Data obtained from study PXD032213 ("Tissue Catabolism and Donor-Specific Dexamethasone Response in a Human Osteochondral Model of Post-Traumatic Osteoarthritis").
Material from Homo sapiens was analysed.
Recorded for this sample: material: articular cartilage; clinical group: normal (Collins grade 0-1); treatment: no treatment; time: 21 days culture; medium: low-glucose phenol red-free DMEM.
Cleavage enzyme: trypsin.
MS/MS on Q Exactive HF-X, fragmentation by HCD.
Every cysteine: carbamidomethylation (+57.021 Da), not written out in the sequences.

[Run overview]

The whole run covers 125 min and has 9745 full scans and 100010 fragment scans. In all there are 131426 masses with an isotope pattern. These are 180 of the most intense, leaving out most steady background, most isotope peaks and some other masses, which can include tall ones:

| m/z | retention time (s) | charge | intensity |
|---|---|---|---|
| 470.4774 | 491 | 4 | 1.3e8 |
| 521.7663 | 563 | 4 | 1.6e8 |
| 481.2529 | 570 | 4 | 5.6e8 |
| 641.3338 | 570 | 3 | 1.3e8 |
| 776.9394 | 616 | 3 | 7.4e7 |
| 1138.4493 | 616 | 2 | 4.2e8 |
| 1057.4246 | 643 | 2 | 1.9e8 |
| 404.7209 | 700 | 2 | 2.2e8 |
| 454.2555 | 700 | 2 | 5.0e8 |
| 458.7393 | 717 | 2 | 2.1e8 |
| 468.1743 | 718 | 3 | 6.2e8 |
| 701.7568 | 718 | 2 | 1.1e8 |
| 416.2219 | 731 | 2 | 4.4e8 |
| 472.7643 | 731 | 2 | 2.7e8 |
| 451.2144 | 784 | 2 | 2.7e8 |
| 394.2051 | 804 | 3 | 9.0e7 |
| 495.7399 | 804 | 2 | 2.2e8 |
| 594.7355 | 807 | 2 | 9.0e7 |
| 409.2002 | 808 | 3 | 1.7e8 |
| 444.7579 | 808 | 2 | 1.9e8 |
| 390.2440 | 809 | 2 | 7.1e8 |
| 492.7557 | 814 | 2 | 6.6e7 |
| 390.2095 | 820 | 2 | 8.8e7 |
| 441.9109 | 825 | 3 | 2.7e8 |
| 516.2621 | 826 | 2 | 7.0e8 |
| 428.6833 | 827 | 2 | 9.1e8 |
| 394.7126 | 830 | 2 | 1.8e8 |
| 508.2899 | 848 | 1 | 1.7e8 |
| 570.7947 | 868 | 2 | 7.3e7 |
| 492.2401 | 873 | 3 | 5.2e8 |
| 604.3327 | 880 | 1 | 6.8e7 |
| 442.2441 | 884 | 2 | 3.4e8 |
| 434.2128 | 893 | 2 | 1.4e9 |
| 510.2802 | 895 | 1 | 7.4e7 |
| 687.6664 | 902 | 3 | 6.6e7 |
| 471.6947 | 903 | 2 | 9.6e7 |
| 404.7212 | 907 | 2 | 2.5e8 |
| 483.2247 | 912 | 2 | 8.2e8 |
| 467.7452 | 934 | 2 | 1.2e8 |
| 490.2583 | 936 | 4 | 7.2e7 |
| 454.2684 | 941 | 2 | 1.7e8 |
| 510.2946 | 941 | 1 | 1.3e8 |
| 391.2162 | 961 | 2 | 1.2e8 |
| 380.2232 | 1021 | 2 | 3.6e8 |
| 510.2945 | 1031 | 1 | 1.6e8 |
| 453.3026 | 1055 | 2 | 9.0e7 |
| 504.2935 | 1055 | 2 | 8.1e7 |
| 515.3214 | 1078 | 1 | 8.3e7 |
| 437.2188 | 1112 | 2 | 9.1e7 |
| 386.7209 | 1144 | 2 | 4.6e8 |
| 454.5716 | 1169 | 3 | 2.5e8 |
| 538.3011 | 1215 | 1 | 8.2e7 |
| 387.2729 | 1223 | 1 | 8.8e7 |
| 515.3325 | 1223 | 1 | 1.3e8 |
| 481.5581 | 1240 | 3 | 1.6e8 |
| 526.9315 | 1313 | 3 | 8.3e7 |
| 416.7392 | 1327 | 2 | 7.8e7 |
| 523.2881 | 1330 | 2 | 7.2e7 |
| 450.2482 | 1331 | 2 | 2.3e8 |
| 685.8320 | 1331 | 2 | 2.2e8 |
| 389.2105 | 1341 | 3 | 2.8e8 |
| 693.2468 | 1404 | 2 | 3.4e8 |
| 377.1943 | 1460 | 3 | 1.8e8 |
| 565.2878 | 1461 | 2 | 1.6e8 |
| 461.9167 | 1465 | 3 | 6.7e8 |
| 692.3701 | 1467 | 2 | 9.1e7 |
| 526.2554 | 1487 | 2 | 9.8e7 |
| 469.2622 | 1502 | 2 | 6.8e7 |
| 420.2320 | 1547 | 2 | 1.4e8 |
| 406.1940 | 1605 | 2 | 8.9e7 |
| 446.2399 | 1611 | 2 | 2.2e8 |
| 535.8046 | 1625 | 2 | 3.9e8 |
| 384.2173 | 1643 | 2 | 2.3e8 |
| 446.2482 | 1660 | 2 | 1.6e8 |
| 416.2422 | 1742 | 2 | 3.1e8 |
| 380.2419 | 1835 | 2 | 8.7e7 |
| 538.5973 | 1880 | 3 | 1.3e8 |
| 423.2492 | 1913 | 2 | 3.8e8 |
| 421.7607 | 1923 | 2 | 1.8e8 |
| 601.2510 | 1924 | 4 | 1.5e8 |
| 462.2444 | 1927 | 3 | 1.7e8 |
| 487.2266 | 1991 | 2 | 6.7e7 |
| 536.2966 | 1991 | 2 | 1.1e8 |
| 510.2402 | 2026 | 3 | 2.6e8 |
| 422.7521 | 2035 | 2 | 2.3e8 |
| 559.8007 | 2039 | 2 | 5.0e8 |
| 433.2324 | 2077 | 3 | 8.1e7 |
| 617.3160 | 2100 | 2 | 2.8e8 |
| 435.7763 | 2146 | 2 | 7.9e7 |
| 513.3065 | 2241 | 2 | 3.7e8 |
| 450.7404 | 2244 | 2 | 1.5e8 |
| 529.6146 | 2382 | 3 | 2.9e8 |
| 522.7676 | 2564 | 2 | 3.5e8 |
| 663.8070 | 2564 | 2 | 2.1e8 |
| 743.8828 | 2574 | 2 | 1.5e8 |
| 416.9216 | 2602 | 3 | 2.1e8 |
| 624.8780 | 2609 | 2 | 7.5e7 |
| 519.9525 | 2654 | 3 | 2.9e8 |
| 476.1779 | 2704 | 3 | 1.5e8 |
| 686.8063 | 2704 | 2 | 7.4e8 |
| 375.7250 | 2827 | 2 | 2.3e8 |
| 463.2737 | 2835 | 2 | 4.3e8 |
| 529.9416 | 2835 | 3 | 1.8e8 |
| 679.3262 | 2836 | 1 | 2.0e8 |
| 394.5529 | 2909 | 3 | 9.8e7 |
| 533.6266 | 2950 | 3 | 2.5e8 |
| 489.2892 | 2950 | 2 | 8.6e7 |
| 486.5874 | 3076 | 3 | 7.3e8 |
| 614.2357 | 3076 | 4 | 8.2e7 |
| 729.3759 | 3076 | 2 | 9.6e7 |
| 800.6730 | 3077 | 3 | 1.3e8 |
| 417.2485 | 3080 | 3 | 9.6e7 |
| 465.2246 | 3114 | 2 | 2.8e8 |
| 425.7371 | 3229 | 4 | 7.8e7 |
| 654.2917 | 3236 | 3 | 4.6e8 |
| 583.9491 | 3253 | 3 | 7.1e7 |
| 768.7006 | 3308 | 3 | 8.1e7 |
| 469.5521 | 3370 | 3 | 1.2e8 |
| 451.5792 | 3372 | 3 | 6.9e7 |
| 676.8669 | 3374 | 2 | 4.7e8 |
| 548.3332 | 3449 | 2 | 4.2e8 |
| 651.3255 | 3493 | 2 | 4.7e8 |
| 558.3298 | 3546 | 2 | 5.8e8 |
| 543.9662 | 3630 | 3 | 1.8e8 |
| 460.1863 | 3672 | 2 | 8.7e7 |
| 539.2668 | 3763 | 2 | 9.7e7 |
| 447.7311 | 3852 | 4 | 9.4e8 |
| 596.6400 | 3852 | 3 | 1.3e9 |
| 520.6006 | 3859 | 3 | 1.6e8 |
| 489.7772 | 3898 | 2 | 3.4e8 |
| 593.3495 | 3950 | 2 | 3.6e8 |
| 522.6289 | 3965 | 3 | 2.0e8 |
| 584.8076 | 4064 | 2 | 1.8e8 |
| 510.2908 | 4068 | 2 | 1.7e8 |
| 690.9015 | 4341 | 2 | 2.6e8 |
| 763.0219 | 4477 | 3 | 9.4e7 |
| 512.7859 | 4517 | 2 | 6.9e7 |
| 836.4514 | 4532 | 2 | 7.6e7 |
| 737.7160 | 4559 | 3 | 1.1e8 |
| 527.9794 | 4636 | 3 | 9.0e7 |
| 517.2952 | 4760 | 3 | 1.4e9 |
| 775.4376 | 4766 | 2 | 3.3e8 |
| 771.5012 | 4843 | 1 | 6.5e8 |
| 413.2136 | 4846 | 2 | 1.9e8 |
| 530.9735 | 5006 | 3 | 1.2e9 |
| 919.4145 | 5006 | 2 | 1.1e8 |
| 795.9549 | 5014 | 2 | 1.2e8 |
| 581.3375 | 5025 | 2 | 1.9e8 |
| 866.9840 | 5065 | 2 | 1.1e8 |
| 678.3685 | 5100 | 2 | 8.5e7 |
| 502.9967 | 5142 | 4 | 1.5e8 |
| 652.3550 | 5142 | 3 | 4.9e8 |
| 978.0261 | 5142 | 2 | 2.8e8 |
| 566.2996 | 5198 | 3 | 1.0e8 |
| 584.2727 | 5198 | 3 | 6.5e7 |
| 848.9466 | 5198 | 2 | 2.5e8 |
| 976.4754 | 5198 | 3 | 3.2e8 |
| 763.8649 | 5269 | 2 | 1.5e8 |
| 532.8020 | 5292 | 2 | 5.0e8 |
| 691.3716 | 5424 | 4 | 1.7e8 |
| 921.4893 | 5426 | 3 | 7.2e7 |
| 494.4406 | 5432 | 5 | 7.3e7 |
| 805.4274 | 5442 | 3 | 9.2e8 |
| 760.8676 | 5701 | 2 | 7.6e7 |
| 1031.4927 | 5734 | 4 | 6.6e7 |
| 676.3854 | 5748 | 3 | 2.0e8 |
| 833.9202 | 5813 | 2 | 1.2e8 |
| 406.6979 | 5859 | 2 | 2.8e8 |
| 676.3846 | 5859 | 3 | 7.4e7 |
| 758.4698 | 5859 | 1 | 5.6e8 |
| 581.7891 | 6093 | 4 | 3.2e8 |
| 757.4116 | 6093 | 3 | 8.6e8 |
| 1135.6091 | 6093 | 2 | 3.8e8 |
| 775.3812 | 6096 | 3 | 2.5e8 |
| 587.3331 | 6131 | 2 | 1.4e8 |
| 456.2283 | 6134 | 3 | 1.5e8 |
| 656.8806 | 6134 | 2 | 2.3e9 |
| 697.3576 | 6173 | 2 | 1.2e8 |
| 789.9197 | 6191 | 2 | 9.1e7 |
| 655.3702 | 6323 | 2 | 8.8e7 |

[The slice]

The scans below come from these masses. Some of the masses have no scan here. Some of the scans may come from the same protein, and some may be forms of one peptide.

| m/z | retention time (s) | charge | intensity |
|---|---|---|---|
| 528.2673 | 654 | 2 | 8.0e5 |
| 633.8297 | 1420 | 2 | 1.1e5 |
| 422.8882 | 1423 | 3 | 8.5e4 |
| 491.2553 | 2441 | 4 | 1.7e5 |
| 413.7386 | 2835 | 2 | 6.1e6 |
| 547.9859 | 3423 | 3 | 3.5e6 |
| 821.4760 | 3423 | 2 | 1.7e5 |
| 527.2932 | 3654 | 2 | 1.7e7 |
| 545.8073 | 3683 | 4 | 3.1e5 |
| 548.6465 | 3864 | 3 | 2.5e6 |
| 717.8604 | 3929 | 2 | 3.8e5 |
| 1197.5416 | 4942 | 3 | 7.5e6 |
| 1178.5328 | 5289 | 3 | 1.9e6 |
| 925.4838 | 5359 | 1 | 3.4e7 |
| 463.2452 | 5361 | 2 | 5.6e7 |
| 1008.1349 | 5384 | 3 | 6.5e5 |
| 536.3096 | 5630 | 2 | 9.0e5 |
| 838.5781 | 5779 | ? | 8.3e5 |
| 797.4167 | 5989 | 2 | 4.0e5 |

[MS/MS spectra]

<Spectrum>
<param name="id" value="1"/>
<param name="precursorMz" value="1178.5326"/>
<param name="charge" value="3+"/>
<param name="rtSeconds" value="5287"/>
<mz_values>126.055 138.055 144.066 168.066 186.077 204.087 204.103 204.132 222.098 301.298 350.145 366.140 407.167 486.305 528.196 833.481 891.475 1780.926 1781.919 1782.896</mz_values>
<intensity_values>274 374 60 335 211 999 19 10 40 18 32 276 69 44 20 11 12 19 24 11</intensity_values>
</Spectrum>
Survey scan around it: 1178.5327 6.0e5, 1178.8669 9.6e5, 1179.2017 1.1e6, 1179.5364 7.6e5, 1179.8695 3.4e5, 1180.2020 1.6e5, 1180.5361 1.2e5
Rank 1: no reliable match

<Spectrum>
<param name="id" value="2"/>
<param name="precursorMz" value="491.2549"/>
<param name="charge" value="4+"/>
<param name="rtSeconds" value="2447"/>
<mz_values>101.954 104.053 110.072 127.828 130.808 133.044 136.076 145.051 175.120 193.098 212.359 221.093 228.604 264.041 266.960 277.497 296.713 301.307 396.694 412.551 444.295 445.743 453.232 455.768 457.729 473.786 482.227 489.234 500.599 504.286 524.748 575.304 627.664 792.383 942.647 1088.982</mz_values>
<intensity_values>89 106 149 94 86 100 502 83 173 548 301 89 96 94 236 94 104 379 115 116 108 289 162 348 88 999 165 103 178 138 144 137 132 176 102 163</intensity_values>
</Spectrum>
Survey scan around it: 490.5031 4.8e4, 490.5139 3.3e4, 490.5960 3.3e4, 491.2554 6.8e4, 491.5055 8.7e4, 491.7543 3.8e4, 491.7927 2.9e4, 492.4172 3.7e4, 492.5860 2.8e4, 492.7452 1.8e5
Rank 1: GYELHGSSLLICQSNKR
Assignment confidence: 90%
Alternatives: none close
Source protein: Sushi repeat-containing protein SRPX (SRPX, P78539)
What each peak is:
imm. H 110.072
imm. C(cam) 133.044
imm. Y 136.076
y1 175.120
a2 193.098
b2 221.093
y6(2+) 396.694
y7(2+) 453.232
y13(3+) 500.599
y4 504.286
y6 792.383

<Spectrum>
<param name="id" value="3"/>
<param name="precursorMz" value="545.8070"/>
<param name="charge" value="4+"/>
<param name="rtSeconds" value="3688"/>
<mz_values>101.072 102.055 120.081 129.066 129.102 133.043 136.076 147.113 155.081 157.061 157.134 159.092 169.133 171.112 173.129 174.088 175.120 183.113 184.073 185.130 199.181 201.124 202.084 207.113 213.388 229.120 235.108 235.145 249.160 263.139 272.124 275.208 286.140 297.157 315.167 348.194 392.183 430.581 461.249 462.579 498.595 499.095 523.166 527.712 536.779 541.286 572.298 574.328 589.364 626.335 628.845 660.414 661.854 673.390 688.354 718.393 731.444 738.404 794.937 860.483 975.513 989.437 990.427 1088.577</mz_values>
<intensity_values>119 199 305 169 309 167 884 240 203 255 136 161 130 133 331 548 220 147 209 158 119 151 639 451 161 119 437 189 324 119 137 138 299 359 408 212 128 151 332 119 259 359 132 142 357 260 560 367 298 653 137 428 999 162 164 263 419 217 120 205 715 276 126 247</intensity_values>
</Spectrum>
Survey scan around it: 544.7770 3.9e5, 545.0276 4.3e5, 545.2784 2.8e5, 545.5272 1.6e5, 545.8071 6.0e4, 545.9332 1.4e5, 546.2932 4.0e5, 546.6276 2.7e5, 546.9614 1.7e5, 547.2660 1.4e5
Rank 1: LSLHHNELQALPGPVLSQAR
Assignment confidence: 90%
Alternatives: none close
Source protein: Chondroadherin-like protein (CHADL, Q6NUI6)
What each peak is:
imm. Q 101.072
imm. E 102.055
a2 173.129
y1 175.120
b2-18 183.113
b2 201.124
y4 461.249
b9(2+) 536.779
b10(2+) 572.298
y5 574.328
b11(2+) 628.845
y6 673.390
b15-18(2+) 794.937
b16(2+) 860.483

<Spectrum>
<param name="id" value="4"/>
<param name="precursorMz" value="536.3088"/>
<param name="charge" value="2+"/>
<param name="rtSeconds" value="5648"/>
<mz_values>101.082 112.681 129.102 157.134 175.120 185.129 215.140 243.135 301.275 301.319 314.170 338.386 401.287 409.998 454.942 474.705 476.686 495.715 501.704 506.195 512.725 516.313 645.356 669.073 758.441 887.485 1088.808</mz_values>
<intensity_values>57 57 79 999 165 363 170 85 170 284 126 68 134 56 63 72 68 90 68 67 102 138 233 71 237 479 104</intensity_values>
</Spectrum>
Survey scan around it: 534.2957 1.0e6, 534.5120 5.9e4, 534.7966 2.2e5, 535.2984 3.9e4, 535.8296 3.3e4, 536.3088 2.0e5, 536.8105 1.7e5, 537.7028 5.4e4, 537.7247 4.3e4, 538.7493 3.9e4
Rank 1: AIELEDLLR
Assignment confidence: 99%
Alternatives: none close
Source protein: Biglycan (BGN, P21810)
What each peak is:
a2 157.134
y1 175.120
b2 185.129
int IE-28 215.140
int IE 243.135
b3 314.170
y3 401.287
y4 516.313
y5 645.356
y6 758.441
y7 887.485

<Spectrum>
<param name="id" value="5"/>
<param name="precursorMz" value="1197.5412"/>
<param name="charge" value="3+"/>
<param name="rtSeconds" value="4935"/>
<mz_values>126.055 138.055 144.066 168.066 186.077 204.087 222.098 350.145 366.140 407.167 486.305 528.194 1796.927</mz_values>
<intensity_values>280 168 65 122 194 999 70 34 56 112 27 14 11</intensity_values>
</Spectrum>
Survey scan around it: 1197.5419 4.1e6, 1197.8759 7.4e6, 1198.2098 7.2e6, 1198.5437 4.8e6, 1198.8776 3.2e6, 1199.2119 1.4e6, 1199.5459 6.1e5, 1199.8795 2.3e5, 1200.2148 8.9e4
Rank 1: unassigned

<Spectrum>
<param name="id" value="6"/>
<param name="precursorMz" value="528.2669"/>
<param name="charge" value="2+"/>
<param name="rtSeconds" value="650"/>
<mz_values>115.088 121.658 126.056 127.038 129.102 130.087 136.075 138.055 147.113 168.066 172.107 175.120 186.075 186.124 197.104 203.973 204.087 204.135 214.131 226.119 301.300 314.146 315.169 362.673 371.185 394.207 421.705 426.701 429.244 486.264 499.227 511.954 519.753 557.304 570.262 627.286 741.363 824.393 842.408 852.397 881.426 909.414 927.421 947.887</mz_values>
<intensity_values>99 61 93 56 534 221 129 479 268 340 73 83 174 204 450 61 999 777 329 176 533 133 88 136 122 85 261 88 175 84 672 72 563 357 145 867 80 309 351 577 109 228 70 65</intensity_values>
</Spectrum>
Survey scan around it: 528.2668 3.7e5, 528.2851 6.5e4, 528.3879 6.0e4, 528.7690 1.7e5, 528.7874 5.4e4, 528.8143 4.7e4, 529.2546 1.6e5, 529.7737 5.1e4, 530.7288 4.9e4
Rank 1: unidentified

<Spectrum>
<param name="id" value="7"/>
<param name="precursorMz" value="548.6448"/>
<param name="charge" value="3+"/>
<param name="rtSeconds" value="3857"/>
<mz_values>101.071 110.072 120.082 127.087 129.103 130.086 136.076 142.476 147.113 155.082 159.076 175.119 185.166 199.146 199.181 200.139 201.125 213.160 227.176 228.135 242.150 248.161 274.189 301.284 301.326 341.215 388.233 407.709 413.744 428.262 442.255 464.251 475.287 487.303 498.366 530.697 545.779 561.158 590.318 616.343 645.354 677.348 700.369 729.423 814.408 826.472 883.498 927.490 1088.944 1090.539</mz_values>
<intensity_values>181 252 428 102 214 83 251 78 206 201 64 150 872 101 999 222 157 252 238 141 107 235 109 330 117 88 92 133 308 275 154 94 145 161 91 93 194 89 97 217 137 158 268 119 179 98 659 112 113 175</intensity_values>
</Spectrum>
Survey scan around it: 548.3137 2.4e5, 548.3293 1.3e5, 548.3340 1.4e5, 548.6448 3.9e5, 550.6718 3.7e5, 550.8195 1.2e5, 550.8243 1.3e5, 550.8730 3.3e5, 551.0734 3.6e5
Rank 1: LLQVVYLHSN[Deamidated]NITK as its M+1 isotope
Assignment confidence: 85%
Alternatives: LLQ[Deamidated]VVYLHSN[Deamidated]NITK 5%
Source protein: Biglycan (BGN, P21810)
What each peak is (first sequence):
imm. Q 101.071
imm. H 110.072
y1-18 129.103
y1-17 130.086
imm. Y 136.076
y1 147.113
a2 199.181
b2 227.176
y2 248.161
y7(2+) 407.709
y8(2+) 464.251
y4 475.287
y9(2+) 545.779
y5 590.318
y6 677.348
y12-17(2+) 700.369
y7 814.408
y8 927.490
y9 1090.539

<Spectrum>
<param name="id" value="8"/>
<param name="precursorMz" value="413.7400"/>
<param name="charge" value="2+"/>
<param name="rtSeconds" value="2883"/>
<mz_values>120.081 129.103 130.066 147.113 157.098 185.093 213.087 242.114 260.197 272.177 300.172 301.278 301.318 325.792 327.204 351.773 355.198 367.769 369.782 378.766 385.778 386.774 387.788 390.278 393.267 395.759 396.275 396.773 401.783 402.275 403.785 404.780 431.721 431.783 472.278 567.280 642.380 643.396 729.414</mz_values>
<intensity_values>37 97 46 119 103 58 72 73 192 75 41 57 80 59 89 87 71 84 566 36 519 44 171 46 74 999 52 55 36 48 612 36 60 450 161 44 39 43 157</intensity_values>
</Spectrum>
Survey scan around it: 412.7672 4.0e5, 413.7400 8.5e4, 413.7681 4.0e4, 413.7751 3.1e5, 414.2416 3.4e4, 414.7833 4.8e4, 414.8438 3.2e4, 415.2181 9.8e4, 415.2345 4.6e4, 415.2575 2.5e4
Rank 1: PSGLPDLK
Assignment confidence: 99%
Alternatives: none close
Source protein: Biglycan (BGN, P21810)
What each peak is:
y1-18 129.103
y1 147.113
a2 157.098
b2 185.093
b3 242.114
y2 260.197
a4 327.204
b4 355.198
y4 472.278
b6 567.280
y6 642.380
y7 729.414

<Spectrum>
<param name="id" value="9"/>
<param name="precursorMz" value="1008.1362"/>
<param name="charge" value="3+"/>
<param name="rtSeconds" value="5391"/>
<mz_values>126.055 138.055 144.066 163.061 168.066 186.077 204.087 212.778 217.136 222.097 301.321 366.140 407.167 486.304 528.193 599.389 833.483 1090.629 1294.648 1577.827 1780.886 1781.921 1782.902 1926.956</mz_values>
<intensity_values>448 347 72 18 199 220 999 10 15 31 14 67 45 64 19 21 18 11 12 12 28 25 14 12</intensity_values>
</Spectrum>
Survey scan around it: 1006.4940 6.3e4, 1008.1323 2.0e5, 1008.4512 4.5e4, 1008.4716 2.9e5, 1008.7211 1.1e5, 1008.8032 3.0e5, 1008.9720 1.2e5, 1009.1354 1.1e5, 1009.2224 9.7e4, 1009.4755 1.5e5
Rank 1: MIENGSLSFLPTLR, glycosylated (about 1445 Da of glycan, composition uncertain)
Assignment confidence: 90%
Alternatives: none close
Source protein: Biglycan (BGN, P21810)
What each peak is:
HexNAc fragment 138.055
HexNAc fragment 144.066
HexNAc-2H2O 168.066
HexNAc-H2O 186.077
HexNAc 204.087
a2 217.136
HexHexNAc 366.140
y4 486.304
Hex2HexNAc 528.193
y5 599.389
y7 833.483
y10 1090.629
Y0 1577.827
Y1 1780.886
Y1+Fuc 1926.956

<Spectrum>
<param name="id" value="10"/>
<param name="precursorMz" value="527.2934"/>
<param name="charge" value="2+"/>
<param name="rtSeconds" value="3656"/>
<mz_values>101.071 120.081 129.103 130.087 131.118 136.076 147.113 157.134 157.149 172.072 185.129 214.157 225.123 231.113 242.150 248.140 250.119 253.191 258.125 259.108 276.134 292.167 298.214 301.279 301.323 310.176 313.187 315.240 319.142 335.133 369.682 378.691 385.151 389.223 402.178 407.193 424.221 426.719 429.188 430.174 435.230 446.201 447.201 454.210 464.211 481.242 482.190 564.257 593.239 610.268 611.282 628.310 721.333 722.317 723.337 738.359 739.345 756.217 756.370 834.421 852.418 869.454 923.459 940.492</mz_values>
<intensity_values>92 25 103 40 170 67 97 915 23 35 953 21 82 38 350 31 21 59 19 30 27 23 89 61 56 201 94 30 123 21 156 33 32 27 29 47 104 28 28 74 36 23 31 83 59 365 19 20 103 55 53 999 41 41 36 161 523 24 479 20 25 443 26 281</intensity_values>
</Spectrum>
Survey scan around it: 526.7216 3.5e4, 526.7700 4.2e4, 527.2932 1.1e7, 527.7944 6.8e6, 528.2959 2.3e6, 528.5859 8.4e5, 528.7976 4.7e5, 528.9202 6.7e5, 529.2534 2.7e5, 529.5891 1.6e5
Rank 1: LAIQFGNYK
Assignment confidence: 99%
Alternatives: none close
Source protein: Biglycan (BGN, P21810)
What each peak is:
imm. Q 101.071
imm. F 120.081
y1-18 129.103
y1-17 130.087
imm. Y 136.076
y1 147.113
a2 157.134
int GN 172.072
b2 185.129
int IQ-28 214.157
int IQ 242.150
int QF-28 248.140
int QF 276.134
y2-18 292.167
b3 298.214
y2 310.176
int AIQ 313.187
int FGN 319.142
int GNY 335.133
y6(2+) 378.691
int IQF 389.223
y3-17 407.193
y3 424.221
y7-17(2+) 426.719
y7(2+) 435.230
int QFGN 447.201
y4-17 464.211
y4 481.242
y5-17 611.282
y5 628.310
y6-17 739.345
y6 756.370
y7 869.454
y8-17 923.459
y8 940.492

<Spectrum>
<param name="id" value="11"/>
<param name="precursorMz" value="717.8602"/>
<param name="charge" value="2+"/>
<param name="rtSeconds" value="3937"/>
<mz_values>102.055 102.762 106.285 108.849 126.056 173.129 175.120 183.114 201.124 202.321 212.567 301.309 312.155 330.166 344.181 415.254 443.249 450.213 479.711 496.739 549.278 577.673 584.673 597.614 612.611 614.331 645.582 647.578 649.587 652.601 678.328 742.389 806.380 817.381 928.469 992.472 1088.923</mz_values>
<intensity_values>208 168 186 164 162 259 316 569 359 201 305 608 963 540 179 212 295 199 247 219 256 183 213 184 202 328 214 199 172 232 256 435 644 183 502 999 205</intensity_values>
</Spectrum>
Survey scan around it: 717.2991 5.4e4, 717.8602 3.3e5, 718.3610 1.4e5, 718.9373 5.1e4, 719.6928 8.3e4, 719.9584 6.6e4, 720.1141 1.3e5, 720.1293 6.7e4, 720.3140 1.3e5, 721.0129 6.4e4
Rank 1: VTEIWQEVM[Oxidation]QR
Assignment confidence: 99%
Alternatives: none close
Source protein: Extracellular superoxide dismutase [Cu-Zn] (SOD3, P08294)
What each peak is:
imm. E 102.055
a2 173.129
y1 175.120
b2-18 183.114
b2 201.124
b3-18 312.155
b3 330.166
int TEI 344.181
a4 415.254
b4 443.249
y3 450.213
y7(2+) 496.739
y4 549.278
y5-64 614.331
y5 678.328
y6-64 742.389
y6 806.380
y7-64 928.469
y7 992.472

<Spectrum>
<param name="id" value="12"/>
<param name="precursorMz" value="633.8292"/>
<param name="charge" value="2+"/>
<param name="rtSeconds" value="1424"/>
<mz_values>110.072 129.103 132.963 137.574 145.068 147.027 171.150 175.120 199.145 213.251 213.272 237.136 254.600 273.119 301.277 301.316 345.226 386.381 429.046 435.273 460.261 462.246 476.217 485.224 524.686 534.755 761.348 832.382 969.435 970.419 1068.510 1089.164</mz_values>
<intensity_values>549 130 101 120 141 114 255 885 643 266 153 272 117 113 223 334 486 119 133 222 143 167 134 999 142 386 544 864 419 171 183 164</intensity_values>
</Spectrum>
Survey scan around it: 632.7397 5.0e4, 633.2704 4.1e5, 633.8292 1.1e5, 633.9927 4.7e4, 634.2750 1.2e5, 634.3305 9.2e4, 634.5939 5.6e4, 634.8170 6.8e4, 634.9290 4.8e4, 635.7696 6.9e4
Rank 1: VVVHAGEDDLGR
Assignment confidence: 99%
Alternatives: none close
Source protein: Extracellular superoxide dismutase [Cu-Zn] (SOD3, P08294)
What each peak is:
imm. H 110.072
a2 171.150
y1 175.120
b2 199.145
int VH 237.136
y3 345.226
b4 435.273
y9-18(2+) 476.217
y9(2+) 485.224
y10(2+) 534.755
y7 761.348
y8 832.382
y9 969.435
y10 1068.510

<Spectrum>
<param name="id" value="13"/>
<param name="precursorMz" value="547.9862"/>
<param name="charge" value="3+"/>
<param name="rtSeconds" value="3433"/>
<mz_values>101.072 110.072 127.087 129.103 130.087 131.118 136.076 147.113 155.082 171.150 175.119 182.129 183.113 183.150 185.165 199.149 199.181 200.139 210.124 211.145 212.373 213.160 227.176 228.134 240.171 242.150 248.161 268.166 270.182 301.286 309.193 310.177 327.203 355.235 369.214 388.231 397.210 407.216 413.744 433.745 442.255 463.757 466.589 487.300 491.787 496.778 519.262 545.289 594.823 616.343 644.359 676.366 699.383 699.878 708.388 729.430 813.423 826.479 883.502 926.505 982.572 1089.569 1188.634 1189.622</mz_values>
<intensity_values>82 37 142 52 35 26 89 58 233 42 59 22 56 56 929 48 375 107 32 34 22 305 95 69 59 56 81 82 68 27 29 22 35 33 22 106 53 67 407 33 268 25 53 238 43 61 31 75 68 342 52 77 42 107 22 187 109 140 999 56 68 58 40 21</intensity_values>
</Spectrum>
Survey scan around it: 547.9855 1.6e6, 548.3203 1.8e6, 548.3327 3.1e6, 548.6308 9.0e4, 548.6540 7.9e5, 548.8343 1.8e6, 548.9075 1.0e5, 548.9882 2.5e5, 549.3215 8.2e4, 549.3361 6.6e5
Rank 1: LLQVVYLHSNNITK
Assignment confidence: 99%
Alternatives: none close
Source protein: Biglycan (BGN, P21810)
What each peak is:
imm. Q 101.072
imm. H 110.072
y1-18 129.103
y1-17 130.087
imm. Y 136.076
y1 147.113
a2 199.181
b2 227.176
y2 248.161
int QVV 327.203
b3 355.235
y7(2+) 407.216
y8(2+) 463.757
y9(2+) 545.289
y10(2+) 594.823
y11(2+) 644.359
y6 676.366
y12-18(2+) 699.383
y12-17(2+) 699.878
y12(2+) 708.388
y7 813.423
y8 926.505
y9 1089.569
y10 1188.634
Likely interfering peptide: IVGPLEVNVR, charge 2, m/z 548.33; its peaks: y1 175.119, b2 213.160, b3 270.182, y3 388.231, y4 487.300, y5 616.343, y6 729.430, y7 826.479, y8 883.502, y9 982.572

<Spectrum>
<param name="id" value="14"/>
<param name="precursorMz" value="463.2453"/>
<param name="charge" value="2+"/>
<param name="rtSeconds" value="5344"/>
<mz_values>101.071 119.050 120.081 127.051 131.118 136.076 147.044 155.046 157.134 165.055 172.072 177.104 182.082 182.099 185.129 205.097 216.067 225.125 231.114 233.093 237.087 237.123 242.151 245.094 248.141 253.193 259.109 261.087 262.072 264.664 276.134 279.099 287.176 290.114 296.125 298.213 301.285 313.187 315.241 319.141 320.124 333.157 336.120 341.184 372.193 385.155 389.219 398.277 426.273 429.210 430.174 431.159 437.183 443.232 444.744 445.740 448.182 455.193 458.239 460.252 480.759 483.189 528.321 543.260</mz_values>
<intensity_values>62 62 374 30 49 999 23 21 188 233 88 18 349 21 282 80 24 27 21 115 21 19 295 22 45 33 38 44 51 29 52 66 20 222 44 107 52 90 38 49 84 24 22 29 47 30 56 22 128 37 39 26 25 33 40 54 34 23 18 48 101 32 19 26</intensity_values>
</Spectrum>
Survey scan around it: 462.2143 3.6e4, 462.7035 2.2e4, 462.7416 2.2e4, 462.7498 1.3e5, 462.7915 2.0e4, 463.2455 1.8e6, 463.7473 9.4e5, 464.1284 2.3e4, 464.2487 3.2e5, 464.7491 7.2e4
Compared with scan 10, the neutral mass is about 128.10 Da lighter. Shared peaks include that scan's b2 and b3. Shifted by that mass: scan 10's y2 to 182.082 (y1 here), y3 to 296.125 (y2 here).
Rank 1: LAIQFGNY
Assignment confidence: 95%
Alternatives: none close
Source protein: Biglycan (BGN, P21810)
What each peak is:
imm. Q 101.071
imm. F 120.081
imm. Y 136.076
a2 157.134
int GN 172.072
int FG-28 177.104
y1 182.082
b2 185.129
int FG 205.097
int IQ 242.151
int QF-28 248.141
int QF 276.134
y2-17 279.099
y2 296.125
b3 298.213
int AIQ 313.187
int FGN 319.141
int QFG 333.157
y3-17 336.120
int IQF 389.219
a4 398.277
b4 426.273
y4-17 483.189

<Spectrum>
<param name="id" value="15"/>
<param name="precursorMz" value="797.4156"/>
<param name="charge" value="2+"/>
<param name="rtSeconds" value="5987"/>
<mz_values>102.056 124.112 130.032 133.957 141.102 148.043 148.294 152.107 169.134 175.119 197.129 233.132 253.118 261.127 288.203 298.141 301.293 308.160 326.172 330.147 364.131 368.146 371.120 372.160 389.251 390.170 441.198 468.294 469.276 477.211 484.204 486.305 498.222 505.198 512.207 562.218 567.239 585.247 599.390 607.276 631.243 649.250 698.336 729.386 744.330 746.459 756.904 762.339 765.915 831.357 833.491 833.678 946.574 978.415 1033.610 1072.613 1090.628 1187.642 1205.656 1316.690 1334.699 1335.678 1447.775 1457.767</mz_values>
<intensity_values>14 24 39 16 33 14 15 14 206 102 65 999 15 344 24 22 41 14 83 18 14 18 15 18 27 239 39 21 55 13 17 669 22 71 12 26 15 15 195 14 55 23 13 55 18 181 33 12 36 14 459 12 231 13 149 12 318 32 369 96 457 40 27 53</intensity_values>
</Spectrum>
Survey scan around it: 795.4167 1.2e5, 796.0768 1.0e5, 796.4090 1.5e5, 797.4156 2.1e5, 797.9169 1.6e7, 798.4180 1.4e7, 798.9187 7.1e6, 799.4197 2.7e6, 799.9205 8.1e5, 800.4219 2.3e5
Rank 1: M[Oxidation]IENGSLSFLPTLR
Assignment confidence: 90%
Alternatives: none close
Source protein: Biglycan (BGN, P21810)
What each peak is:
imm. E 102.056
y1 175.119
b2-64 197.129
a2 233.132
b2 261.127
y2 288.203
b3-64 326.172
b3-18 372.160
y3 389.251
b3 390.170
y4-18 468.294
y4-17 469.276
y4 486.305
y5 599.390
b6-17 631.243
b7-17 744.330
y6 746.459
b8-17 831.357
y7 833.491
y8 946.574
y9 1033.610
y10-18 1072.613
y10 1090.628
y11-17 1187.642
y12-17 1316.690

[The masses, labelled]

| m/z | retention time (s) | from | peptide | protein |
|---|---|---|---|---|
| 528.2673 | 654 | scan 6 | no label | - |
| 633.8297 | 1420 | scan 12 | VVVHAGEDDLGR | SOD3 |
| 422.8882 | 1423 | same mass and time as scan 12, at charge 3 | VVVHAGEDDLGR | SOD3 |
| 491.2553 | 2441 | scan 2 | GYELHGSSLLICQSNKR | SRPX |
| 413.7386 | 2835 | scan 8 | PSGLPDLK | BGN |
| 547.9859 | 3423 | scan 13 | LLQVVYLHSNNITK | BGN |
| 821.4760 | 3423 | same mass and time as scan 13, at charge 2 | LLQVVYLHSNNITK | BGN |
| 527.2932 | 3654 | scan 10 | LAIQFGNYK | BGN |
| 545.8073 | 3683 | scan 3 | LSLHHNELQALPGPVLSQAR | CHADL |
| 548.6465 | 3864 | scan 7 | LLQVVYLHSN[Deamidated]NITK as its M+1 isotope | BGN |
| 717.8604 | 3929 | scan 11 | VTEIWQEVM[Oxidation]QR | SOD3 |
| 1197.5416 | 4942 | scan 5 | no label | - |
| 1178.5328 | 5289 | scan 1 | no label | - |
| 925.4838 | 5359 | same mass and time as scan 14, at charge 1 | LAIQFGNY | BGN |
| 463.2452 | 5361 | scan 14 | LAIQFGNY | BGN |
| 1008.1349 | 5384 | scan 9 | MIENGSLSFLPTLR carrying about 1445 Da of N-glycan of unsettled composition | BGN |
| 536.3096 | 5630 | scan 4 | AIELEDLLR | BGN |
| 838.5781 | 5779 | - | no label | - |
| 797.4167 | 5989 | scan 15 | M[Oxidation]IENGSLSFLPTLR | BGN |

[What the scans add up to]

- Scans 4, 7, 8, 9, 10, 13, 14 and 15: 6 peptides of Biglycan (BGN, P21810). These scans cover residues 243-251, 267-280, 293-314 and 359-367 of its 368 residues.
- Scans 11 and 12: 2 peptides of Extracellular superoxide dismutase [Cu-Zn] (SOD3, P08294). These scans cover residues 42-52 and 178-189 of its 240 residues.